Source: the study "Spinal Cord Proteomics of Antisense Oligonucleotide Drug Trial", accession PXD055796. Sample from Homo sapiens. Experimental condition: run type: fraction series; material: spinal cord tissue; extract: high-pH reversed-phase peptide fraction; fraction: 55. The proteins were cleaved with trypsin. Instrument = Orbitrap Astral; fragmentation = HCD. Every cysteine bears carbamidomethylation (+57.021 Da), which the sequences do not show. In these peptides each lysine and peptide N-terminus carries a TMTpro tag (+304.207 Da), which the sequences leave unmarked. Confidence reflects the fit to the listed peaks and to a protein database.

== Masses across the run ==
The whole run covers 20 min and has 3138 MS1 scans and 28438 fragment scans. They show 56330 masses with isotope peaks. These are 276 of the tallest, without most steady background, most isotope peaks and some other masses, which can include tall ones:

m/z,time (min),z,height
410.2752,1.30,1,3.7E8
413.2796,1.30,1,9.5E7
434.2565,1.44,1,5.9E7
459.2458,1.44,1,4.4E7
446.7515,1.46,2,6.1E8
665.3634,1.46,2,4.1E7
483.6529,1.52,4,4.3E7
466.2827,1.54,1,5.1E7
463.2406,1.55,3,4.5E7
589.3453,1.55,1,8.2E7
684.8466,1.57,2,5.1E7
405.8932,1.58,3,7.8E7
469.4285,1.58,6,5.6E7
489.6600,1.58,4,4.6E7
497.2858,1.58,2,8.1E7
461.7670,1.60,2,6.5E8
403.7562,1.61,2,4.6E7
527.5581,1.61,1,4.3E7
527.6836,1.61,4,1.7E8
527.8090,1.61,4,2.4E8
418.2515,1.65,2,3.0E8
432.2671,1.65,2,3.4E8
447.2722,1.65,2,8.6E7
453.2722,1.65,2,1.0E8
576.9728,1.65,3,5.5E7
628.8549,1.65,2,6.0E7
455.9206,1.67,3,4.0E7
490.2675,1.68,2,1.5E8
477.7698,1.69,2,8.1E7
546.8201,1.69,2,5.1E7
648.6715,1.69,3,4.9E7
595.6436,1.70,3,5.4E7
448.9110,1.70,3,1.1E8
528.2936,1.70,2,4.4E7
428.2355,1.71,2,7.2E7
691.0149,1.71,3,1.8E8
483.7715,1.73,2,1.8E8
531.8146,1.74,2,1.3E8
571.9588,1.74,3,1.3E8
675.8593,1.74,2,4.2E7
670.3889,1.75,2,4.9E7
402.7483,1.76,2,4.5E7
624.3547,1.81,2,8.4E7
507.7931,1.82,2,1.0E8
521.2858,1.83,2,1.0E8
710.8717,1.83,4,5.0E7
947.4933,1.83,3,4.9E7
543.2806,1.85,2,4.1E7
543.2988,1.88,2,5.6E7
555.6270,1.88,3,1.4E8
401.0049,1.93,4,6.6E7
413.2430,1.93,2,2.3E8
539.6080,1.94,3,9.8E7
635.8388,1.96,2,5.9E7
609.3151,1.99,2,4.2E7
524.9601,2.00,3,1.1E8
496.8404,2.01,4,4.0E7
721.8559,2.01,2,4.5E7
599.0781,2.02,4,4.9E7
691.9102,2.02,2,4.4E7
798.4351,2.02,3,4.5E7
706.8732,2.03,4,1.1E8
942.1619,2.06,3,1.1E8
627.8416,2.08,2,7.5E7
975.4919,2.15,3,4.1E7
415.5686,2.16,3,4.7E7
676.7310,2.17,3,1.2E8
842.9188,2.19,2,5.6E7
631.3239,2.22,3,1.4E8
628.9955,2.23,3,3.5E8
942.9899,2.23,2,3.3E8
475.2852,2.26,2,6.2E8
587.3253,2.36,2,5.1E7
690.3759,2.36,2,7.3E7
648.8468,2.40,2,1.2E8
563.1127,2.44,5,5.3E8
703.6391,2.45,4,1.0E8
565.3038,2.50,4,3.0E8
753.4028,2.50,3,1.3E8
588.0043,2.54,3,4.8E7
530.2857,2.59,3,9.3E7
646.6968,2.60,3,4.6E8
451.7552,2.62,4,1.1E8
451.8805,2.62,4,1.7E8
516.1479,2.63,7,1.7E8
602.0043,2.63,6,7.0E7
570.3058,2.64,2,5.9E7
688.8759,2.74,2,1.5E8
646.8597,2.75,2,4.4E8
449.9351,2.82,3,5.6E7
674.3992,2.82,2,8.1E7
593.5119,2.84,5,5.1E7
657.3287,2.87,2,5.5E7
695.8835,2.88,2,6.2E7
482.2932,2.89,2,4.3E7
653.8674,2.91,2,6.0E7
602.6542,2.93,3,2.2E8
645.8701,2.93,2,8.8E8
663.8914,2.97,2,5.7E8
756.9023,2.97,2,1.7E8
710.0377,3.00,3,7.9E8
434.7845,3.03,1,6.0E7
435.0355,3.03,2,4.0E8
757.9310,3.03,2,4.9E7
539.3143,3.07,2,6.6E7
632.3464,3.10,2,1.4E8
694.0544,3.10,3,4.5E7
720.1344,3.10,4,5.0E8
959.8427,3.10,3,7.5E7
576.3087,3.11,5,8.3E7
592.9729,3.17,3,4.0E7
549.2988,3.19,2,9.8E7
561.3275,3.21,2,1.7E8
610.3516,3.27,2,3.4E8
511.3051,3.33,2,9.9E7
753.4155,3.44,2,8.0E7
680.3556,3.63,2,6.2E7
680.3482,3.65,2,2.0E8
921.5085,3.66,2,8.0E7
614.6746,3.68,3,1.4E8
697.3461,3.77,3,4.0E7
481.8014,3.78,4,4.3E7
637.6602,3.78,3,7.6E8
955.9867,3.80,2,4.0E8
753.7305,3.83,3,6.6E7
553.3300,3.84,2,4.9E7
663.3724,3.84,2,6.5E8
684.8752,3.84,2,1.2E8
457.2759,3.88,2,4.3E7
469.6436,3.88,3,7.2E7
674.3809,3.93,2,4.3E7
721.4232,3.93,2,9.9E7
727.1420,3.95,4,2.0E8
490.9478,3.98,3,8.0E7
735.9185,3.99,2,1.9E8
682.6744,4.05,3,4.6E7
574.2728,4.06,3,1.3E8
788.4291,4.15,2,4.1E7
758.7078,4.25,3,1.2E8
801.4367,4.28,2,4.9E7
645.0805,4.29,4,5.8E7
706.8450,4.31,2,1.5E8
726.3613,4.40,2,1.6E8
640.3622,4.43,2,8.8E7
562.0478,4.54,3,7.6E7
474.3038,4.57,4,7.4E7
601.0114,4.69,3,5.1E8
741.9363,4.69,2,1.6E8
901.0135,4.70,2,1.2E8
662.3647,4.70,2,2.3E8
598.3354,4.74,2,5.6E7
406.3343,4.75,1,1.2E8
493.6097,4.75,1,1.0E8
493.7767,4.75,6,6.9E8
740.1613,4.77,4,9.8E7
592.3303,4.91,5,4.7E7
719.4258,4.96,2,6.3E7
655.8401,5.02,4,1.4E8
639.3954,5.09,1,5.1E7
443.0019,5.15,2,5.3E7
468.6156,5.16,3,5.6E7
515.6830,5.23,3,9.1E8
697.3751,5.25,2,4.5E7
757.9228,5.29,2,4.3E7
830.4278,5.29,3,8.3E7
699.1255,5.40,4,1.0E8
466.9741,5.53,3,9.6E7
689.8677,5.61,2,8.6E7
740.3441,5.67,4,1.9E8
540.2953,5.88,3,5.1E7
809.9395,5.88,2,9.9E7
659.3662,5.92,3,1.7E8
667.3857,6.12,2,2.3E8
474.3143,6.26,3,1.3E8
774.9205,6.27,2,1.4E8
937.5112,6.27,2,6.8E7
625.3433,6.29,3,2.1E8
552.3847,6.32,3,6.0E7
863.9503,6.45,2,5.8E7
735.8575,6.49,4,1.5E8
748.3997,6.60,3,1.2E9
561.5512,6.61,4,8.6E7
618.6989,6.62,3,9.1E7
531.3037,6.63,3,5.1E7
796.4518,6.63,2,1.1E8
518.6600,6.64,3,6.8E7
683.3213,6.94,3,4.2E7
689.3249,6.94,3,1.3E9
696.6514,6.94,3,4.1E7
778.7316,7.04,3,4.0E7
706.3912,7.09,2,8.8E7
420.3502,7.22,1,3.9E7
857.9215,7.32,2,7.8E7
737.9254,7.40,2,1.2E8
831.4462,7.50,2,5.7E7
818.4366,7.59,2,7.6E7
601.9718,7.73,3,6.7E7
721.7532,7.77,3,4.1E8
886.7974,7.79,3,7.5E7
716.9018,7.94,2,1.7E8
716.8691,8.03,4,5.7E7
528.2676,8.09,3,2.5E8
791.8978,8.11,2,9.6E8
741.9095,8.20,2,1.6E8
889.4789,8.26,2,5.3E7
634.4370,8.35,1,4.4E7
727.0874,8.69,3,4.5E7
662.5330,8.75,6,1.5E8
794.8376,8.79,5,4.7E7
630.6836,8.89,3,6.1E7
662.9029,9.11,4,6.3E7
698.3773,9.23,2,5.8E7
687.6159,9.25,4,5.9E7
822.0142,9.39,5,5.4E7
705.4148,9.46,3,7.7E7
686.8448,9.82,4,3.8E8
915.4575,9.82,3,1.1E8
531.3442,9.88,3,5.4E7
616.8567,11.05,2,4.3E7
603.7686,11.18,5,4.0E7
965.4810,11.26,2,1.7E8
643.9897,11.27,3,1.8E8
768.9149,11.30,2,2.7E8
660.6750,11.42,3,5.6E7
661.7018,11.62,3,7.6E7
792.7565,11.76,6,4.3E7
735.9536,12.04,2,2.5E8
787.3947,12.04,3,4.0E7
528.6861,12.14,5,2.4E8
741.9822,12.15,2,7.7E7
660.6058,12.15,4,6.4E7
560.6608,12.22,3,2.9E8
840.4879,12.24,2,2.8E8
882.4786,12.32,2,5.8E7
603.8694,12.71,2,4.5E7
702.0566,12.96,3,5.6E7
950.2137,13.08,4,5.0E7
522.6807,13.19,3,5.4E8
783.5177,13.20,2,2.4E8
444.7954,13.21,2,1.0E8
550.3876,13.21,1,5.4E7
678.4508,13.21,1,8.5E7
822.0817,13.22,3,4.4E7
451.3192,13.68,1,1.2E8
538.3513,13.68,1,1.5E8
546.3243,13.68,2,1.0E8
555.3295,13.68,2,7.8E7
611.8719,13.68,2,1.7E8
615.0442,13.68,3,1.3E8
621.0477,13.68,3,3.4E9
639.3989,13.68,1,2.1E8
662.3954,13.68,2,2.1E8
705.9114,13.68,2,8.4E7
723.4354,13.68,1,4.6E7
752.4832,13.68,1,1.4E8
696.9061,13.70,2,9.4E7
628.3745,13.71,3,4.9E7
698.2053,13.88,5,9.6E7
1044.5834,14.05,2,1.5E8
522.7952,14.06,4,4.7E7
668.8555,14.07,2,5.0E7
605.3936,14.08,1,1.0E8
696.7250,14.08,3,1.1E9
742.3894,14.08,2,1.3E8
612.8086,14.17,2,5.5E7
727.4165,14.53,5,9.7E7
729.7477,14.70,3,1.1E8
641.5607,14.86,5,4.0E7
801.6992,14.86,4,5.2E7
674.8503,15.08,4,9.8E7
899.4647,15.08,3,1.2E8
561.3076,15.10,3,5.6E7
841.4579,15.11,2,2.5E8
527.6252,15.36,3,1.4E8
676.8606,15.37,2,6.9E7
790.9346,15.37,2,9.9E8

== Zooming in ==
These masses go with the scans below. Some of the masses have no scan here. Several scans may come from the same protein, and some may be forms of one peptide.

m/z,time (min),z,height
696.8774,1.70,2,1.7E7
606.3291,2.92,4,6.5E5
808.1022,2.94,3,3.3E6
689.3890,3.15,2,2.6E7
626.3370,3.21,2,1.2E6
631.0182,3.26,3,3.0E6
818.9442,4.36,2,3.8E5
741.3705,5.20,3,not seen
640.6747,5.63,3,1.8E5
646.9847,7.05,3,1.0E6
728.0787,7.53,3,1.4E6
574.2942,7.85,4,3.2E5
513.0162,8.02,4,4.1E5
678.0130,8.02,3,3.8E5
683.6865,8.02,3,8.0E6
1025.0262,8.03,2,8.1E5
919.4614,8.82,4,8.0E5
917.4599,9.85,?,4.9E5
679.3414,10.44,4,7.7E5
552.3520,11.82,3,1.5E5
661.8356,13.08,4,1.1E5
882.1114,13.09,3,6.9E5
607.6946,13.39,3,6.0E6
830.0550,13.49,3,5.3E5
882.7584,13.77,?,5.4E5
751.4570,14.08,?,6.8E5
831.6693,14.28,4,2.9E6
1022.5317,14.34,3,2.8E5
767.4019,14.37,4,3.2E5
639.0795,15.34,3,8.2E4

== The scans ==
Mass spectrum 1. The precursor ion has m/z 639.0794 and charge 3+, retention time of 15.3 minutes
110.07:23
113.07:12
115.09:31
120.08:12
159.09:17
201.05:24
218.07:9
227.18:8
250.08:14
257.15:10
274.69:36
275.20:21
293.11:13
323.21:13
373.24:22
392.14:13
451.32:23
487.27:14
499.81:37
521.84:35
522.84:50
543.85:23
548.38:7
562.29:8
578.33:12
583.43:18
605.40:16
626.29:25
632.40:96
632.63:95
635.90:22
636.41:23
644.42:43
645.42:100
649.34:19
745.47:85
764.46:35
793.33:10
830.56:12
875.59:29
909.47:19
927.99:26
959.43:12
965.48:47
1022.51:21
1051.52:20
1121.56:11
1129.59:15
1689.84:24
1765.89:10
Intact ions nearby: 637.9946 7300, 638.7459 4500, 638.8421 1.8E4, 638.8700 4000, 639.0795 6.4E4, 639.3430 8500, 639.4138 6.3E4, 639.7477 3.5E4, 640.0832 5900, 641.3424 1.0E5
Annotated peaks: no assignments
Proposed peptides: no reliable match

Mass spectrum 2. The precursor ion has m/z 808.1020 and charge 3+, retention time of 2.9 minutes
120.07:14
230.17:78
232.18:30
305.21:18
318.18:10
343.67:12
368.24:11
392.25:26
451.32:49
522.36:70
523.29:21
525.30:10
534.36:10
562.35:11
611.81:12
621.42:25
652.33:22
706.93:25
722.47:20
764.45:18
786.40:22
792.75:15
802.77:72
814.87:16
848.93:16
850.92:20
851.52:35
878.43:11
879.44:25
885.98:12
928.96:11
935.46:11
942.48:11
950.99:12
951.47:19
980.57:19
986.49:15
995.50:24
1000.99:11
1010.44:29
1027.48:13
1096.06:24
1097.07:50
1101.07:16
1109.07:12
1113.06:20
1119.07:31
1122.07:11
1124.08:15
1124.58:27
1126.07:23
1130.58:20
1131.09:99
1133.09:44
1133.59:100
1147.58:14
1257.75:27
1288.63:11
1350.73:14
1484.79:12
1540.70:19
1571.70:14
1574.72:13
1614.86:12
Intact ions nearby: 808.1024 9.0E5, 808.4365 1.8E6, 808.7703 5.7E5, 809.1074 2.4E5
Annotated peaks: y1 +K = 451.32, y2 +A = 522.36, y3 +V = 621.42, y4 +T = 722.47, y5 +E = 851.52, y6 +E = 980.57, y7^2 +K = 706.93, y8^2 +D = 764.45, y10^2 +NE = 885.98, b1 +S = 392.25, b2 +M = 523.29, b3 +E = 652.33, b6 +NED = 1010.44, b8^2 +KE = 786.40, b9^2 +E = 850.92, b11^2 +TV = 950.99, b12^2 +A = 986.49, b11-17^2 = 942.48, cleaved tag = 305.21
Proposed peptides:
1) SMENEDKEETVAK	99%

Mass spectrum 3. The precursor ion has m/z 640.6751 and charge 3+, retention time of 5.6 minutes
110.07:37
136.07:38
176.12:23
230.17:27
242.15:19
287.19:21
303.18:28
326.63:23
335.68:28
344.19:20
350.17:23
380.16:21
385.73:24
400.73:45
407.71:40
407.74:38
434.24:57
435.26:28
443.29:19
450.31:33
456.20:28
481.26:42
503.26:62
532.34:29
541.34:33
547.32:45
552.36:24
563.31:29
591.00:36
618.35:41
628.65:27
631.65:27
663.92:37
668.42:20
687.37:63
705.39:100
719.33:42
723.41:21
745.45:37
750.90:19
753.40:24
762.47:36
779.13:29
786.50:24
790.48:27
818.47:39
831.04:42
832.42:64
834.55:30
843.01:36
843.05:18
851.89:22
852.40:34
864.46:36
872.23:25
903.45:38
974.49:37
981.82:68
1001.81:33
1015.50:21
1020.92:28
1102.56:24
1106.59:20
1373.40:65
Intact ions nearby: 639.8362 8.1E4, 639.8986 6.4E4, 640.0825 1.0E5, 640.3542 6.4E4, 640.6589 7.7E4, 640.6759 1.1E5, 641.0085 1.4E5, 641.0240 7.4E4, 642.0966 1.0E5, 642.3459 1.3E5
Annotated peaks: y2 +QR = 303.18, y4 +AE = 503.26, y6 +TD = 719.33, y7 +I = 832.42, y8 +A = 903.45, y9 +A = 974.49, y10 +Q = 1102.56, b2 +QN = 547.32, b3 +A = 618.35, b4 +S = 705.39, b5 +L = 818.47, y7-18^2 = 407.71, b4-18 = 687.37, a5 = 790.48
Proposed peptides:
1) QNASLQAAITDAEQR	99%

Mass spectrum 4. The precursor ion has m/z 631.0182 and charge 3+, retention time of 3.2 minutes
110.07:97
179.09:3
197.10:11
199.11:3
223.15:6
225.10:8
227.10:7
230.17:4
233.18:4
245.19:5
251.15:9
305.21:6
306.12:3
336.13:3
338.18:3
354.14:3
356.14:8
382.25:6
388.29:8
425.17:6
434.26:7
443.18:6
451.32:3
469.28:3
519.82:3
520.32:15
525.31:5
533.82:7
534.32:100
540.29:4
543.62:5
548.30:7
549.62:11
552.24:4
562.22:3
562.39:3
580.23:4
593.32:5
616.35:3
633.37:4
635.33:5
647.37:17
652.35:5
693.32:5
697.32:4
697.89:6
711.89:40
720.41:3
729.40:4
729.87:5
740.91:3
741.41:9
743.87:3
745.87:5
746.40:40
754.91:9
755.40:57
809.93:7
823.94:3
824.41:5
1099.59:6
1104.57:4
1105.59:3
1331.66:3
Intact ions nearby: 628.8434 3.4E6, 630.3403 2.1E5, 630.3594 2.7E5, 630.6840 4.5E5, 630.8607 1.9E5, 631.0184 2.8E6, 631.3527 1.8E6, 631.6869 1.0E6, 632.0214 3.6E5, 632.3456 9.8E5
Annotated peaks: y2 +LL = 245.19, y3 +H = 382.25, y4 +S = 469.28, y7 +PEE = 824.41, y10^2 +NSK = 729.40, b1 +E = 434.26, b2 +N = 548.30, b3 +S = 635.33, b4^2 +K = 534.32, b6^2 +PE = 647.37, b7^2 +E = 711.89, b8^2 +S = 755.40, b4-18^2 = 525.31, b8-18^2 = 746.40, int. SH-28 = 197.10, int. PE-28 = 199.11, int. HL-28 = 223.15, int. SH = 225.10, int. PE = 227.10, int. HL = 251.15, int. ESH-18 = 336.13, int. SHL = 338.18, int. ESH = 354.14, int. PEE = 356.14, int. PEES = 443.18, int. PEESH = 580.23, int. PEESHL = 693.32, imm(H) = 110.07, cleaved tag = 305.21
Proposed peptides:
1) ENSKPEESHLL	99%

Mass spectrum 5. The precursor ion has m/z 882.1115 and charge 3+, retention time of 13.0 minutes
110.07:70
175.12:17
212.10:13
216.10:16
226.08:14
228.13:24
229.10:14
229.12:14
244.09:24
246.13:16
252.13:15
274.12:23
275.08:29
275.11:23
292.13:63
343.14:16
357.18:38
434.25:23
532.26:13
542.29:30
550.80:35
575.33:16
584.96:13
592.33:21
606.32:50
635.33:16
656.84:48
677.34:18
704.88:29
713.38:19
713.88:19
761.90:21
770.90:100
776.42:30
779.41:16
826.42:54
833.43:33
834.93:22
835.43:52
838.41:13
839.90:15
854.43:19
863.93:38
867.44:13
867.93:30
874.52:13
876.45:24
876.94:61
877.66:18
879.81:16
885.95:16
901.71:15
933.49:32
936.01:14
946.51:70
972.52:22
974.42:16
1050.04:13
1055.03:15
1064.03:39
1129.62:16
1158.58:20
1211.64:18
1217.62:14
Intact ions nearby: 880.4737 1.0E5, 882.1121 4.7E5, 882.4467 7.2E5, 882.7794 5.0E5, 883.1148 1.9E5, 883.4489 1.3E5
Annotated peaks: y2 +CI = 292.13, b1 +E = 434.25, b3 +EN = 677.34, b4 +V = 776.42, b5 +G = 833.43, b6 +L = 946.51, b7^2 +H = 542.29, b8 +Q = 1211.64, b8^2 = 606.32, b9^2 +T = 656.84, b10^2 +L = 713.38, b11^2 +D = 770.90, b12^2 +Q = 834.93, y2-18 = 274.12, b11-18^2 = 761.90, b12-17^2 = 826.42, b13-17^2 = 876.94, b16-17^2 = 1055.03, int. EN-28 = 216.10, int. EN-18 = 226.08, int. LN = 228.13, int. EN = 244.09, int. NC = 275.08, int. LDQ = 357.18, imm(H) = 110.07, b10^2 13C = 713.88
Proposed peptides:
1) EENVGLHQTLDQTLNELNCI	99%

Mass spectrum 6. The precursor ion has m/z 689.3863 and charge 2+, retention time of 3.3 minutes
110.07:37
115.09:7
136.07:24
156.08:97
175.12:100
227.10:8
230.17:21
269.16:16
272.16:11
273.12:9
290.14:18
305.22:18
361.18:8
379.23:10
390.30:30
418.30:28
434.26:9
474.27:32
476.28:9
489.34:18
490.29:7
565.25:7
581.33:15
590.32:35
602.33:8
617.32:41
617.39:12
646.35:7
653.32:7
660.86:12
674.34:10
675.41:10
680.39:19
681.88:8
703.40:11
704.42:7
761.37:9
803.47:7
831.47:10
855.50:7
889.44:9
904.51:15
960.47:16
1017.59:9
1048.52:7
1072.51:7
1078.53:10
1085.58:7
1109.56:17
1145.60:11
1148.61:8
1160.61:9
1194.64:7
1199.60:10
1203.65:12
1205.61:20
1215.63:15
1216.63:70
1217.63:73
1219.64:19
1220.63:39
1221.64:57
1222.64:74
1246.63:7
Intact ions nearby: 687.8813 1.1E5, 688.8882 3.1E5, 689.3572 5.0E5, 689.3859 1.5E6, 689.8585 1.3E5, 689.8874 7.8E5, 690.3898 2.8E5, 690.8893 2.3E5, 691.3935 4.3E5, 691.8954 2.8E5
Annotated peaks: y1 +R = 175.12, y2 +D = 290.14, y3 +A = 361.18, y4 +L = 474.27, y6 +AE = 674.34, y7 +S = 761.37, y8 +Q = 889.44, y9 +A = 960.47, b1 +I = 418.30, b2 +A = 489.34, b3 +Q = 617.39, b4 +S = 704.42, b6 +AE = 904.51, b7 +L = 1017.59, b9 +AD = 1203.65, y2-17 = 273.12, a1 = 390.30, precursor-18^2 = 680.39, cleaved tag = 305.22
Proposed peptides:
1) IAQSAELADR	99%

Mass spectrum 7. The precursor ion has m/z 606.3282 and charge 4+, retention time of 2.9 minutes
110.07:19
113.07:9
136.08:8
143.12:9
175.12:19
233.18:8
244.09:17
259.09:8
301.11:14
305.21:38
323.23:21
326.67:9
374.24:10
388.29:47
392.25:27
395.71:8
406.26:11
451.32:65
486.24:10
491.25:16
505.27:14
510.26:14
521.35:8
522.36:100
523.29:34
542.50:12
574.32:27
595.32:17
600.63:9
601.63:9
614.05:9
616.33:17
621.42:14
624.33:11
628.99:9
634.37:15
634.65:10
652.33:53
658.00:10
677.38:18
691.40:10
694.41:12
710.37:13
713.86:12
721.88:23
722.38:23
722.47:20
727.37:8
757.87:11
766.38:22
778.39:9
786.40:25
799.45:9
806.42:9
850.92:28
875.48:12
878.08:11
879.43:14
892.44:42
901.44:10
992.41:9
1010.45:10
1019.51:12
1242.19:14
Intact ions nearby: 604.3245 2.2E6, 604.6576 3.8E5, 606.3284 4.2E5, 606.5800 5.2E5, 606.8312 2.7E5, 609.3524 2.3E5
The same neutral mass as scan 2, in a different charge state and at about the same time. Recurring here: scan 2's b3, b6, b8^2, b9^2, y1, y2, y3 and y4.
Annotated peaks: y1 +K = 451.32, y2 +A = 522.36, y3 +V = 621.42, y4 +T = 722.47, b1 +S = 392.25, b2 +M = 523.29, b3 +E = 652.33, b4 +N = 766.38, b6 +ED = 1010.45, b7^2 +K = 721.88, b8^2 +E = 786.40, b9^2 +E = 850.92, b10^2 +T = 901.44, b2-18 = 505.27, b10-18^2 = 892.44, a3 = 624.33, int. EN = 244.09, int. EE = 259.09, int. EDK = 677.38, int. KEE = 691.40, int. EDKE = 806.42, cleaved tag = 305.21, b7^2 13C = 722.38
Proposed peptides:
1) SMENEDKEETVAK	99%

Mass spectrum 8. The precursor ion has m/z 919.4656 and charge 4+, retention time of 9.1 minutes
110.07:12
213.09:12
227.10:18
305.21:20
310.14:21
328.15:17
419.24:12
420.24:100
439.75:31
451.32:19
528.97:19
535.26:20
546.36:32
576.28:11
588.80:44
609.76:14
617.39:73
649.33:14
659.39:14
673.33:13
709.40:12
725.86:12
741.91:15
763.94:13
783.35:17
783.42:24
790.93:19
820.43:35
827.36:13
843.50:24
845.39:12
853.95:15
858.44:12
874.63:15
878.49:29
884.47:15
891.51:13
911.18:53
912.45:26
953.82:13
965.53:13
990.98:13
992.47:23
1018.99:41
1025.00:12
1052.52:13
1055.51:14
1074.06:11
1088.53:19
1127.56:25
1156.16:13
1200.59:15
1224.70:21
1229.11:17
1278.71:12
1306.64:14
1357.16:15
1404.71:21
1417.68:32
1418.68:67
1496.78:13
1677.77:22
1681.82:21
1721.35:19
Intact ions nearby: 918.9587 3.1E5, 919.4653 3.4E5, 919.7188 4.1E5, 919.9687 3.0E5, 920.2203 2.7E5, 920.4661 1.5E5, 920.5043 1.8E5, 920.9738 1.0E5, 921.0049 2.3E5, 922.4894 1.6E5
Annotated peaks: y1 +K = 451.32, y6 = 878.49, y6^2 = 439.75, y7 +S = 965.53, y10 +LSL = 1278.71, y14^2 = 858.44, y18^2 = 1052.52, y22^2 = 1200.59, b3 +AGL = 546.36, b4 +A = 617.39, b6 +PE = 843.50, y24-18^2 = 1306.64, y25-18^2 = 1357.16, int. PET-18 = 310.14, int. PET = 328.15, cleaved tag = 305.21
Proposed peptides:
1) AGLAPETTETPAGASETAQATDLSLSPGGESK and a sodium ion in place of a proton (+21.982 Da), position not fixed by the fragments	40%

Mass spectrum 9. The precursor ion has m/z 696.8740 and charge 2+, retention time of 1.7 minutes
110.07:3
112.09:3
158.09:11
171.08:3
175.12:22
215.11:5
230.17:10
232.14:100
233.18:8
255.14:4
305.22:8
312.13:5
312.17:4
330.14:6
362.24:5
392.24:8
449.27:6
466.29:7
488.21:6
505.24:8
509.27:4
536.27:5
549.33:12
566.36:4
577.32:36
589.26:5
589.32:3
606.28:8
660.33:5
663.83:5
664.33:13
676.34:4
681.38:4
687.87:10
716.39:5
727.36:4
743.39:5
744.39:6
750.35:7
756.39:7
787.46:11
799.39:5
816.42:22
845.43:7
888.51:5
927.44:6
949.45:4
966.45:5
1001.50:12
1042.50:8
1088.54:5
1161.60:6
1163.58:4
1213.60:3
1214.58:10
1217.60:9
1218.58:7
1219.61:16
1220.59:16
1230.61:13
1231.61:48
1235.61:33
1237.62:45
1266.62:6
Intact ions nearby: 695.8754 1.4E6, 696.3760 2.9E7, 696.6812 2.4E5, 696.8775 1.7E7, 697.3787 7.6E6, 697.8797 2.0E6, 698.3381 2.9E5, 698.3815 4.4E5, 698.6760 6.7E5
Annotated peaks: y1 +R = 175.12, y2 +G = 232.14, y5 +GTN[+0.9840] = 505.24, y6 +T = 606.28, y8 +PL = 816.42, y10 +GQ = 1001.50, b1 +S = 392.24, b2 +G = 449.27, b3 +Q = 577.32, b5 +PL = 787.46, b6 +T = 888.51, b9 +GTN[+0.9840] = 1161.60, y1-17 = 158.09, y2-17 = 215.11, y3-17 = 330.14, y5-17 = 488.21, y6-17 = 589.26, y8-17 = 799.39, y9-17 = 927.44, a3 = 549.33, precursor-18^2 = 687.87, imm(R-17) = 112.09, cleaved tag = 305.22
Proposed peptides:
1) SGQPLTGTN[+0.9840]GR	99%

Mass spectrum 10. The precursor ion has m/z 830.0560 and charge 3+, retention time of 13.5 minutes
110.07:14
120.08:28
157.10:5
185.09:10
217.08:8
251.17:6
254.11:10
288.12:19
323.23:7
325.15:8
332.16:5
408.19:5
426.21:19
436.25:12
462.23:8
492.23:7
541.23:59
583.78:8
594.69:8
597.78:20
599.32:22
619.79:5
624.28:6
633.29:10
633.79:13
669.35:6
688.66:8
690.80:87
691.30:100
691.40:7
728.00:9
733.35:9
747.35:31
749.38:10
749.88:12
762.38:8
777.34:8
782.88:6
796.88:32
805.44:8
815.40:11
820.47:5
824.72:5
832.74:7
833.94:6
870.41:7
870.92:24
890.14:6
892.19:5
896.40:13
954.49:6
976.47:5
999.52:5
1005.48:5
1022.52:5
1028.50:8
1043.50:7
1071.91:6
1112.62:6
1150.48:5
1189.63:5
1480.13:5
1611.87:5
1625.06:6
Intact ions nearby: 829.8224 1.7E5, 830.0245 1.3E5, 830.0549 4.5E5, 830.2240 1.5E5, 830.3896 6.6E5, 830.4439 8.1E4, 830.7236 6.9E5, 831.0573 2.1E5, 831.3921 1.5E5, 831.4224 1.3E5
Annotated peaks: y9 = 896.40, b1 +M = 436.25, b2 +Y = 599.32, b4^2 +HD = 426.21, b6^2 +DD = 541.23, b7^2 +L = 597.78, b8^2 +A = 633.29, b9^2 +D = 690.80, b10^2 +L = 747.35, b11^2 +V = 796.88, b12^2 +F = 870.41, y2-18 = 217.08, y3-18 = 288.12, b8-18^2 = 624.28, int. PS-28 = 157.10, int. PS = 185.09, int. FPS = 332.16, imm(H) = 110.07, imm(F) = 120.08, b8^2 13C = 633.79, b9^2 13C = 691.30
Proposed peptides:
1) MYHDDDLADLVFPSSATADT	99%

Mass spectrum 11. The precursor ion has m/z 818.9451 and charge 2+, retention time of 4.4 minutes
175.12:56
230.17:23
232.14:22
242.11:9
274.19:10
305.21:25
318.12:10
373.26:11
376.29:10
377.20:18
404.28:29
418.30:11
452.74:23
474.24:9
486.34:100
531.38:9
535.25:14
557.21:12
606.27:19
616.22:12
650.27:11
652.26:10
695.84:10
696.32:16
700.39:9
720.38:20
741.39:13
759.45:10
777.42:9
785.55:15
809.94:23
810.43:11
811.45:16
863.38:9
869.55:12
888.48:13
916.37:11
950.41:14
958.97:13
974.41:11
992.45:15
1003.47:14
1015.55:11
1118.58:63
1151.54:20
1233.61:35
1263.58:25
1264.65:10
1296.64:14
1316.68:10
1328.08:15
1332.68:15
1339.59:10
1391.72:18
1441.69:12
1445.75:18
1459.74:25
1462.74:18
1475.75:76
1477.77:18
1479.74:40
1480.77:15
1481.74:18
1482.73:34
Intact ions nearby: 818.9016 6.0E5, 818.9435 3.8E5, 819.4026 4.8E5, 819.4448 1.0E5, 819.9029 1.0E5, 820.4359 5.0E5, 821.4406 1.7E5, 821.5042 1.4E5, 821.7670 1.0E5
Annotated peaks: y1 +R = 175.12, y2 +V = 274.19, y3 +V = 373.26, y4 +L = 486.34, y11 = 1118.58, y12 +D = 1233.61, b1 +V = 404.28, b4 +DNS = 720.38, b9 = 1151.54, b10 +L = 1264.65, b12-17 = 1445.75, a1 = 376.29, precursor-18^2 = 809.94, precursor-17^2 = 810.43, cleaved tag = 305.21
Proposed peptides:
1) VDNSSASADLVVR	99%

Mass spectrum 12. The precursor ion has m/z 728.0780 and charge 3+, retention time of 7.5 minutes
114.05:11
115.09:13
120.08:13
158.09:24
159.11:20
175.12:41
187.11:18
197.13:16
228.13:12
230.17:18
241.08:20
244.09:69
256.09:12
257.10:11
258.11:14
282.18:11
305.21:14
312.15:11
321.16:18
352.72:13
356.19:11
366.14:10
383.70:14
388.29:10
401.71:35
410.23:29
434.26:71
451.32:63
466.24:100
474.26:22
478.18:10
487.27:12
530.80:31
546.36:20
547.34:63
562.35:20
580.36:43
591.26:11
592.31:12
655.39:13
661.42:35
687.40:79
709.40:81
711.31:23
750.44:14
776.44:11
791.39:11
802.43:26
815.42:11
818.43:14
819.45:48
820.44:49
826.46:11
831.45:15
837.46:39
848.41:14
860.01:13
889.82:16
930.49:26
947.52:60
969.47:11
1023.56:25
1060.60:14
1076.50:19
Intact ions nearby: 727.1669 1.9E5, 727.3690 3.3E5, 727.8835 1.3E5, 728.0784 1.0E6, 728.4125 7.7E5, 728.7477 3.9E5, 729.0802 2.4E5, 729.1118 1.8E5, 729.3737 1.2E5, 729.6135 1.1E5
Annotated peaks: y1 +K = 451.32, y2 +E = 580.36, y3 +E = 709.40, y4 +Q = 837.46, y6 +SV = 1023.56, b1 +E = 434.26, b2 +L = 547.34, b3^2 +R[+0.9840] = 352.72, b4 +D = 819.45, b4^2 = 410.23, b5 +Q = 947.52, b5^2 = 474.26, b6 +I = 1060.60, b6^2 = 530.80, y2-18 = 562.35, y4-17 = 820.44, b3-17 = 687.40, b4-17 = 802.43, b4-17^2 = 401.71, b5-17 = 930.49, int. VS-28 = 159.11, int. VS = 187.11, int. VQ = 228.13, int. DQ = 244.09, int. QE = 258.11, cleaved tag = 305.21
Proposed peptides:
1) ELR[+0.9840]DQIVSVQEEK	90%

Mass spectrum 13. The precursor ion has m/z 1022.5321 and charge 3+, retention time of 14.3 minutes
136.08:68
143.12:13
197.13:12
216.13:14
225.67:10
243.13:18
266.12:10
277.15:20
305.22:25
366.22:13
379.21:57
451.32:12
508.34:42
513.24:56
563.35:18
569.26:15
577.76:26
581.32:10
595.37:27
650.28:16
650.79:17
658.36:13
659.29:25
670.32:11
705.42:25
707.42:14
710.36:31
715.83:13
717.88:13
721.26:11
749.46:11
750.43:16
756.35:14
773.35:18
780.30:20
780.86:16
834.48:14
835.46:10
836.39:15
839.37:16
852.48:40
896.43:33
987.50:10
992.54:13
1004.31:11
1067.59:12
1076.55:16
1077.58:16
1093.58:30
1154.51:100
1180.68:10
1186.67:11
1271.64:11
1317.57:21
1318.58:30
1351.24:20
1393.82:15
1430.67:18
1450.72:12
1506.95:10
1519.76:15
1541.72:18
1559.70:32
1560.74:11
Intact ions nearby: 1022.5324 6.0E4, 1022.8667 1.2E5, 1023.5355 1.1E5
Annotated peaks: y1 +K = 451.32, y2 +G = 508.34, y3 +S = 595.37, b2 +EF = 581.32, b3 +E = 710.36, b5 +GE = 896.43, b7 +EE = 1154.51, b8 +Y = 1317.57, b9 +L = 1430.67, b10 +E = 1559.70, y5-18 = 835.46, y6-17 = 992.54, y7-17 = 1093.58, b10-18 = 1541.72, imm(Y) = 136.08, cleaved tag = 305.22, b8 13C = 1318.58
Proposed peptides:
1) EFEGEEEYLEILGITREQ[+0.9840]SGK	80%
2) EFEGEEEYLEILGITREQSGK selected as M+1	10%

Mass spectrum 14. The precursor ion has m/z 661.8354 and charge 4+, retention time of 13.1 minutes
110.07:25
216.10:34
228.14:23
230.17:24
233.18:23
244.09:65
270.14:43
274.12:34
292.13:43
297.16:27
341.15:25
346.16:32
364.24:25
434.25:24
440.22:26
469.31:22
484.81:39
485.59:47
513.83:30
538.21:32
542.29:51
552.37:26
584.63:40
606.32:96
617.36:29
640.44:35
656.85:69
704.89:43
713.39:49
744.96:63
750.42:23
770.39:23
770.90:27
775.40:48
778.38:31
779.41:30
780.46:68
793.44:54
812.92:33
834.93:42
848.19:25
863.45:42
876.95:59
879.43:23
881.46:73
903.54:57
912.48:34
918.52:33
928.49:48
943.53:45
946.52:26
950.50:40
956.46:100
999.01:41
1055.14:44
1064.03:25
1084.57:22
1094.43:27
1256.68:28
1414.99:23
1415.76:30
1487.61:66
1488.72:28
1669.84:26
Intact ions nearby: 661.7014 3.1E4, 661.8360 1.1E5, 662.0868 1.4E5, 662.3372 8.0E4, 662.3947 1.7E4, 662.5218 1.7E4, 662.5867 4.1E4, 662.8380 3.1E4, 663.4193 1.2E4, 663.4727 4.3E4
The same neutral mass as scan 5, at another charge and at about the same time. Shared peaks include that scan's b6, b7^2, b8^2, b9^2, b10^2, b11^2, b12^2 and y2.
Annotated peaks: y2 +CI = 292.13, b1 +E = 434.25, b6 = 946.52, b7^2 +H = 542.29, b8^2 +Q = 606.32, b9^2 +T = 656.85, b10^2 +L = 713.39, b11^2 +D = 770.90, b12^2 +Q = 834.93, b15^2 +TLN = 999.01, y2-18 = 274.12, b6-18 = 928.49, b10-17^2 = 704.89, b13-17^2 = 876.95, a6 = 918.52, imm(H) = 110.07
Proposed peptides:
1) EENVGLHQTLDQTLNELNCI	99%

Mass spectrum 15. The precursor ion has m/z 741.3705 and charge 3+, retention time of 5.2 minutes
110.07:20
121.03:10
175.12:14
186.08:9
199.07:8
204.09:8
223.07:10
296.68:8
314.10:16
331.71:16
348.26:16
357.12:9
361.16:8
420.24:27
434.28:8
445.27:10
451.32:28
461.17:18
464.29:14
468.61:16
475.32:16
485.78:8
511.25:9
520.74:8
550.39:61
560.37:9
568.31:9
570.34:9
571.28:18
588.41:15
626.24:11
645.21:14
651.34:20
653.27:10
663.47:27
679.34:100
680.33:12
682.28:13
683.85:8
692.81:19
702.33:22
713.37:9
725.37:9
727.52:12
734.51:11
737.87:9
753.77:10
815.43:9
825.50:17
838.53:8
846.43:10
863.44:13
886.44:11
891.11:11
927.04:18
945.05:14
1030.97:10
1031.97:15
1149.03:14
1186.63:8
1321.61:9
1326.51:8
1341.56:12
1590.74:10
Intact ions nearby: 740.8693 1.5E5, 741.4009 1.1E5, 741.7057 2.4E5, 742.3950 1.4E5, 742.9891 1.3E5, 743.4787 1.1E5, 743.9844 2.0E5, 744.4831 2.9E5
Annotated peaks: y1 +K = 451.32, y2 +V = 550.39, y3 +L = 663.47, y4 +A = 734.51, b1 +D = 420.24, b3 +MQ = 679.34, b9 = 1341.56, a3 = 651.34, int. PSM[+15.9949]E = 461.17
Proposed peptides:
1) DMQPSM[+15.9949]ESDM[+15.9949]ALVK	98%

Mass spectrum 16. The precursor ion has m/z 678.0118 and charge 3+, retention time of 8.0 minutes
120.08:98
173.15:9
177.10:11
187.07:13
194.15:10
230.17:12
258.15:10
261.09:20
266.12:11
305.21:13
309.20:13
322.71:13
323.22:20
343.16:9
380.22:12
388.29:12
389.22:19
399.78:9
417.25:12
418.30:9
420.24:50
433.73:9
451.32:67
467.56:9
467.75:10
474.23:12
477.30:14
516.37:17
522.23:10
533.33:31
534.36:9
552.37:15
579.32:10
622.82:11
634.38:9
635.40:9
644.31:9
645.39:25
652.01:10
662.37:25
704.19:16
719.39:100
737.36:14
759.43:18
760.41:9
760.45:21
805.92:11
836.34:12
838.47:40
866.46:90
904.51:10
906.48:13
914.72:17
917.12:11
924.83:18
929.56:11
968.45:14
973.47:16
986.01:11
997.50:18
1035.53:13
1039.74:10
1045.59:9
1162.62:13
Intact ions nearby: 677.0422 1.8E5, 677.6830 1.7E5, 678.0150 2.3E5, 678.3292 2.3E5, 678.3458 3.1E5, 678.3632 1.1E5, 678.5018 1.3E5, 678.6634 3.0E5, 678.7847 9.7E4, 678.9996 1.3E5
Annotated peaks: y1 +K = 451.32, y2 +T = 552.37, y4^2 +NQ[-17.0265] = 389.22, y5 +E = 906.48, y6 +E = 1035.53, b1 +D = 420.24, b2 +I = 533.33, b3 +E = 662.37, b4 +G = 719.39, b5 +F = 866.46, b6 +M = 997.50, y2-18 = 534.36, y3-18 = 645.39, y4-18 = 759.43, y4-17 = 760.41, y4-18^2 = 380.22, a3 = 634.38, int. EG = 187.07, int. ME = 261.09, imm(F) = 120.08, cleaved tag = 305.21
Proposed peptides:
1) DIEGFMEENQ[-17.0265]TK	55%
2) DIEGFMEEN[-17.0265]QTK	20%

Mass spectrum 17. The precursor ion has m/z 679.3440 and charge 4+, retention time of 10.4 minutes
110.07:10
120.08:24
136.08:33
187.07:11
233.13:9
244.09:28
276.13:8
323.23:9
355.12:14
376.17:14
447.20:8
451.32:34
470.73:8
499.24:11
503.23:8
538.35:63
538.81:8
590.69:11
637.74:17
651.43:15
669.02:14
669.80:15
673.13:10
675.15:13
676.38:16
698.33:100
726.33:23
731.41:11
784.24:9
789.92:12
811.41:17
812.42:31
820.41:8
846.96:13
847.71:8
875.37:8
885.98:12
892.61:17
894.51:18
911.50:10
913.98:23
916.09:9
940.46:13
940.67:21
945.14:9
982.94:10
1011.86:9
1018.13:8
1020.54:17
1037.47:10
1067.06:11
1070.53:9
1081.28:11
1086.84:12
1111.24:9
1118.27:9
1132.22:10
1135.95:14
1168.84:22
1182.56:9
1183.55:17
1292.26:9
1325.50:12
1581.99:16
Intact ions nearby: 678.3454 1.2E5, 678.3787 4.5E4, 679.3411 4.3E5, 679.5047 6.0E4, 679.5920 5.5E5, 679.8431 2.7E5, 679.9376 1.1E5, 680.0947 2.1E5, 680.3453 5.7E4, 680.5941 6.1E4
Annotated peaks: y1 +K = 451.32, y2 +S = 538.35, y3 +L = 651.43, y5 +NE = 894.51, b3 +YDD = 698.33, b4 +I = 811.41, b5 +E = 940.46, b8 +GAN = 1182.56, imm(F) = 120.08, imm(Y) = 136.08, b4 13C = 812.42
Proposed peptides:
1) YDDIEGANYFQQANELSK selected as M+1	70%
2) YDDIEGAN[+0.9840]YFQQANELSK	15%

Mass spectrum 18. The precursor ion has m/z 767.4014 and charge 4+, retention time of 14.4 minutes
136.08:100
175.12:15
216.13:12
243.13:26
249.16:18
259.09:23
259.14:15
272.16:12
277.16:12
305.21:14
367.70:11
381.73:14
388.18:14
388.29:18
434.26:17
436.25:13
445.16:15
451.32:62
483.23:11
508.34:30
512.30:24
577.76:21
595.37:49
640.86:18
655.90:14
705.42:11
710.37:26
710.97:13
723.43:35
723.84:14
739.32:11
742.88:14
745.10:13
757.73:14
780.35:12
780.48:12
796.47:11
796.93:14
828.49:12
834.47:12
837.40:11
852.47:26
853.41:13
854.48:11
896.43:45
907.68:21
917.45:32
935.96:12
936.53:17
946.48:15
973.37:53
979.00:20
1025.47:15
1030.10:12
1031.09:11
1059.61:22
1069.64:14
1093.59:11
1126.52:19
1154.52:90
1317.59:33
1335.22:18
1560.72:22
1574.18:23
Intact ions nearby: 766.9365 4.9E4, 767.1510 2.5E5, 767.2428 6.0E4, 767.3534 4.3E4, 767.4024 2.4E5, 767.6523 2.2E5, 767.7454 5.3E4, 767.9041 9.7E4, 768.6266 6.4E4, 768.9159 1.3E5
Annotated peaks: y1 +K = 451.32, y2 +G = 508.34, y3 +S = 595.37, y9^2 = 640.86, b1 +E = 434.26, b3 +FE = 710.37, b5 +GE = 896.43, b6 +E = 1025.47, b7 +E = 1154.52, b8 +Y = 1317.59, y7-17 = 1093.59, a7 = 1126.52, int. GIT = 272.16, int. EGEE = 445.16, imm(Y) = 136.08, cleaved tag = 305.21
Proposed peptides:
1) EFEGEEEYLEILGITREQ[+0.9840]SGK selected as M+1	70%
2) EFEGEEEYLEILGITREQSGK selected as M+2	20%

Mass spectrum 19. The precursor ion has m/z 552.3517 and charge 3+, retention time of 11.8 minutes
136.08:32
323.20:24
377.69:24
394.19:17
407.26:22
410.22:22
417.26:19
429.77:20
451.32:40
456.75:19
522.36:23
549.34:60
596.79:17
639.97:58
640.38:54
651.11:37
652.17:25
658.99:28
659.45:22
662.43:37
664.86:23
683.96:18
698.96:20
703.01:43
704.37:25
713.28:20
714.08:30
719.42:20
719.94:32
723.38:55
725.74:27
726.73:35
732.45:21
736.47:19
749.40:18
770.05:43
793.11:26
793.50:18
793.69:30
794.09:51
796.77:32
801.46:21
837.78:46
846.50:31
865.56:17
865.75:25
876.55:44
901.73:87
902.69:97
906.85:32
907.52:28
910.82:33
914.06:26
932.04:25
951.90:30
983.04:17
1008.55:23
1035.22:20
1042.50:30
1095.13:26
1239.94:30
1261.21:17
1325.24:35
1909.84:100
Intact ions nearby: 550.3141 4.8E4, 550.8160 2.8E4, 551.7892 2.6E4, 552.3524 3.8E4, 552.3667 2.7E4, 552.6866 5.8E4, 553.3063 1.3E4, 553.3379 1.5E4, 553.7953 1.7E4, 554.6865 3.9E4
Annotated peaks: y1 +K = 451.32, b2 +LM = 549.34, b3 +I = 662.43, b5 +LT = 876.55
Proposed peptides:
1) LMILTVTQK	90%

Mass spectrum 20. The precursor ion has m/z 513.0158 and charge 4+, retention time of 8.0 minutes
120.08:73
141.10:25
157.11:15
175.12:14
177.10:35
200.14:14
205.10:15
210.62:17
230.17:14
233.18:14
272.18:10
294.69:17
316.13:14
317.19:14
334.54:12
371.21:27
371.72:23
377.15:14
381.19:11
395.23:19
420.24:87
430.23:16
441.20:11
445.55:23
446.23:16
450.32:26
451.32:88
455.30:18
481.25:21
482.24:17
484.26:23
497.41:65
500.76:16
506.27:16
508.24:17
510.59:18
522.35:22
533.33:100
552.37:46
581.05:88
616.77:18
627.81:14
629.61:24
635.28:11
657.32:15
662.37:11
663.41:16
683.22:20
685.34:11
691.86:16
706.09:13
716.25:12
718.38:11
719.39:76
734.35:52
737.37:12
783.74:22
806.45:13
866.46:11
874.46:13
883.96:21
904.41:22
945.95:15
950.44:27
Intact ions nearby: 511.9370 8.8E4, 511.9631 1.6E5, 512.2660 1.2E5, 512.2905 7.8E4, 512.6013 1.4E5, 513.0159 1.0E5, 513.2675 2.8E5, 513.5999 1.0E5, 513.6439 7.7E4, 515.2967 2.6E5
Annotated peaks: y1 +K = 451.32, y2 +T = 552.37, b1 +D = 420.24, b2 +I = 533.33, b3 +E = 662.37, b4 +G = 719.39, b5 +F = 866.46, y3-17 = 663.41, y8-17^2 = 657.32, y9-18^2 = 685.34, imm(F) = 120.08
Proposed peptides:
1) DIEGFMEENQTK	99%

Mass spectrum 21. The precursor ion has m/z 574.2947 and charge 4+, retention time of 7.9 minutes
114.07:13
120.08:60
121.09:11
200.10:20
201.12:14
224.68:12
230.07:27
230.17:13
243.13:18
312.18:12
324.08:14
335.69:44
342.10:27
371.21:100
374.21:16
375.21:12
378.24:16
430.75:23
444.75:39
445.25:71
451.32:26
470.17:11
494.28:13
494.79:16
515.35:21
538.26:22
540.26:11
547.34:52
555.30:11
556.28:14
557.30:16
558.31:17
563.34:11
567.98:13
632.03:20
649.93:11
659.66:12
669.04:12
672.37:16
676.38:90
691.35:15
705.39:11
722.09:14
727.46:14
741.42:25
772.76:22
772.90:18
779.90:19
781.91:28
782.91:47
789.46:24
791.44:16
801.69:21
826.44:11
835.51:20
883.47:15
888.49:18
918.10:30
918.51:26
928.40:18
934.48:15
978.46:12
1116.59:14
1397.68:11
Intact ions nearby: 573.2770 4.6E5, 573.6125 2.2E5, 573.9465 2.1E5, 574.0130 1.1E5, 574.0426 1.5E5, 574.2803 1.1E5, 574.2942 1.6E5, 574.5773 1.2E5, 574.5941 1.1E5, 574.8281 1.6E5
Annotated peaks: y4 = 374.21, y5 +A = 445.25, y7 +VQ = 672.37, b2 +HD = 557.30, b3^2 +I = 335.69, b4 +A = 741.42, b4^2 = 371.21, b5 +F = 888.49, b5^2 = 444.75, b6^2 +V = 494.28, b7 +E = 1116.59, y6-17 = 556.28, int. AGA = 200.10, imm(F) = 120.08
Proposed peptides:
1) HDIAFVEFDNEVQAGAAR selected as M+1	99%

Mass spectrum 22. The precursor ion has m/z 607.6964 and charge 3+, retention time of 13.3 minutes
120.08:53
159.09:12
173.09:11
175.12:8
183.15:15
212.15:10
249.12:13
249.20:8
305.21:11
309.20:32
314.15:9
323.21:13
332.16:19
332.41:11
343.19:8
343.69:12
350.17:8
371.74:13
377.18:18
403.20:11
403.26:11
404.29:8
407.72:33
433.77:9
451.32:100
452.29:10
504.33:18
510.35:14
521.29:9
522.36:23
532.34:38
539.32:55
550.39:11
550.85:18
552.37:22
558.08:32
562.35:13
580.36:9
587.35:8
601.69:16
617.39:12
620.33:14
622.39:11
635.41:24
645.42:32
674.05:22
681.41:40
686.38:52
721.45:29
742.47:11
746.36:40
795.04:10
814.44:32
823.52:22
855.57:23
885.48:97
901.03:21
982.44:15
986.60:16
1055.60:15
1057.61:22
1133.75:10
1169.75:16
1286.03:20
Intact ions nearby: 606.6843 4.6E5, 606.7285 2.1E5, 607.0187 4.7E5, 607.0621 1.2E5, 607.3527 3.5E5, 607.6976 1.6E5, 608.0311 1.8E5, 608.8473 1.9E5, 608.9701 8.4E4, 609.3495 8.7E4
Annotated peaks: y1 +K = 451.32, y2 +T = 552.37, y5 +GIT = 823.52, y7^2 +AL = 504.33, b2 +SF = 539.32, b3 +F = 686.38, b4 +Q = 814.44, b5 +A = 885.48, b7 +LG = 1055.60, y3-18 = 635.41, y5-18^2 = 403.26, precursor-18^3 = 601.69, imm(F) = 120.08, cleaved tag = 305.21
Proposed peptides:
1) SFFQALGITTK	99%

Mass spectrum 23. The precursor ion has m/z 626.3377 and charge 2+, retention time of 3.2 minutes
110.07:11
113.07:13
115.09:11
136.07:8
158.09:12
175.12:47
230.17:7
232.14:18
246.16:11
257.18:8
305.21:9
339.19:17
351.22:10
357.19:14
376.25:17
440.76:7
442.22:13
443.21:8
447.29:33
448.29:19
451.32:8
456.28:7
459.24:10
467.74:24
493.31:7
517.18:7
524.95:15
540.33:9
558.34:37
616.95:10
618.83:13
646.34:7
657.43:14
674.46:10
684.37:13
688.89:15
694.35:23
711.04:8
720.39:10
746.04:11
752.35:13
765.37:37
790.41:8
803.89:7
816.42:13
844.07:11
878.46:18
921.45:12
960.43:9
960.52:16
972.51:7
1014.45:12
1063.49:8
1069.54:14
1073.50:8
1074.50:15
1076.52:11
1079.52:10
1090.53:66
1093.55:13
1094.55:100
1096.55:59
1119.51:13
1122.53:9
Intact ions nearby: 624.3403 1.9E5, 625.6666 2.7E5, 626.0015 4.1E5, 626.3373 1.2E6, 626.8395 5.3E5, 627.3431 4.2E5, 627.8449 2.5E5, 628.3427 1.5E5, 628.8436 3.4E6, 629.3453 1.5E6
Annotated peaks: y1 +R = 175.12, y2 +A = 246.16, y5 +ALQ = 558.34, y7 +EE = 816.42, b3 +MEE = 694.35, b4 +A = 765.37, b5 +L = 878.46, y1-17 = 158.09, y3-17 = 357.19, cleaved tag = 305.21
Proposed peptides:
1) MEEALQAR	99%

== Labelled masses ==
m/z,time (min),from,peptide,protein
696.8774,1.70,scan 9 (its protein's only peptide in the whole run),SGQPLTGTN[+0.9840]GR,MTMR9 (rests on one peptide)
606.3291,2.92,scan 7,SMENEDKEETVAK,MACF1
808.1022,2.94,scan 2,SMENEDKEETVAK,MACF1
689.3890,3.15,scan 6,IAQSAELADR,MACF1
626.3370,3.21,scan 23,MEEALQAR,OPA1
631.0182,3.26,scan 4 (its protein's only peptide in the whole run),ENSKPEESHLL,PENK (rests on one peptide)
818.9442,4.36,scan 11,VDNSSASADLVVR,CNTN1
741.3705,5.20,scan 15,DMQPSM[+15.9949]ESDM[+15.9949]ALVK,MAP4
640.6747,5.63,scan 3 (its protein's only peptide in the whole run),QNASLQAAITDAEQR,"KRT78 (or a close relative), a contaminant (rests on one peptide)"
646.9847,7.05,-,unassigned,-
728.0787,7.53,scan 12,ELR[+0.9840]DQIVSVQEEK,SHTN1
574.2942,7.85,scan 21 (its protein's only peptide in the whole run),HDIAFVEFDNEVQAGAAR selected as M+1,SNRPA (rests on one peptide)
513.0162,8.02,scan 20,DIEGFMEENQTK,MACF1
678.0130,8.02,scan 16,DIEGFMEENQ[-17.0265]TK (uncertain),"MACF1, if the peptide is right"
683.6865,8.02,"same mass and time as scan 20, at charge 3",DIEGFMEENQTK,MACF1
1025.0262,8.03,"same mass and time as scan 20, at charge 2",DIEGFMEENQTK,MACF1
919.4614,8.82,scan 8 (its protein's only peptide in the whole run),AGLAPETTETPAGASETAQATDLSLSPGGESK with a sodium ion in place of a proton (+21.982 Da); the site is not settled (only a guess),"PRRT2, if the peptide is right (rests on one peptide)"
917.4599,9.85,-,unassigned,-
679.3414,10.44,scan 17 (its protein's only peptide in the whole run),YDDIEGANYFQQANELSK selected as M+1 (uncertain),NDUFS1 (rests on one peptide)
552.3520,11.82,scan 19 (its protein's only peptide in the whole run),LMILTVTQK,MMADHC (rests on one peptide)
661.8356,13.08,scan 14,EENVGLHQTLDQTLNELNCI,TPM4
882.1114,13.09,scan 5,EENVGLHQTLDQTLNELNCI,TPM4
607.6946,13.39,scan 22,SFFQALGITTK,RPLP0P6 (or a close relative)
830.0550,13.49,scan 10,MYHDDDLADLVFPSSATADT,MAP4
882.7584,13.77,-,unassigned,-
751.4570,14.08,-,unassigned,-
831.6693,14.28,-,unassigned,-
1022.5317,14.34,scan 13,EFEGEEEYLEILGITREQ[+0.9840]SGK (uncertain),LSAMP
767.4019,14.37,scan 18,EFEGEEEYLEILGITREQ[+0.9840]SGK selected as M+1 (uncertain),LSAMP
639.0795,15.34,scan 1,unassigned,-

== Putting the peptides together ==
- Scans 2, 6, 7 and 20: 3 peptides of Microtubule-actin cross-linking factor 1, isoforms 1/2/3/4/5 (MACF1, Q9UPN3). These scans cover residues 1035-1047, 3679-3690 and 5411-5420 of its 7388 residues. Scan 16 may belong here too.
- Scans 10 and 15: 2 peptides of Microtubule-associated protein 4 (MAP4, P27816). These scans cover residues 143-162 and 291-304 of its 1152 residues.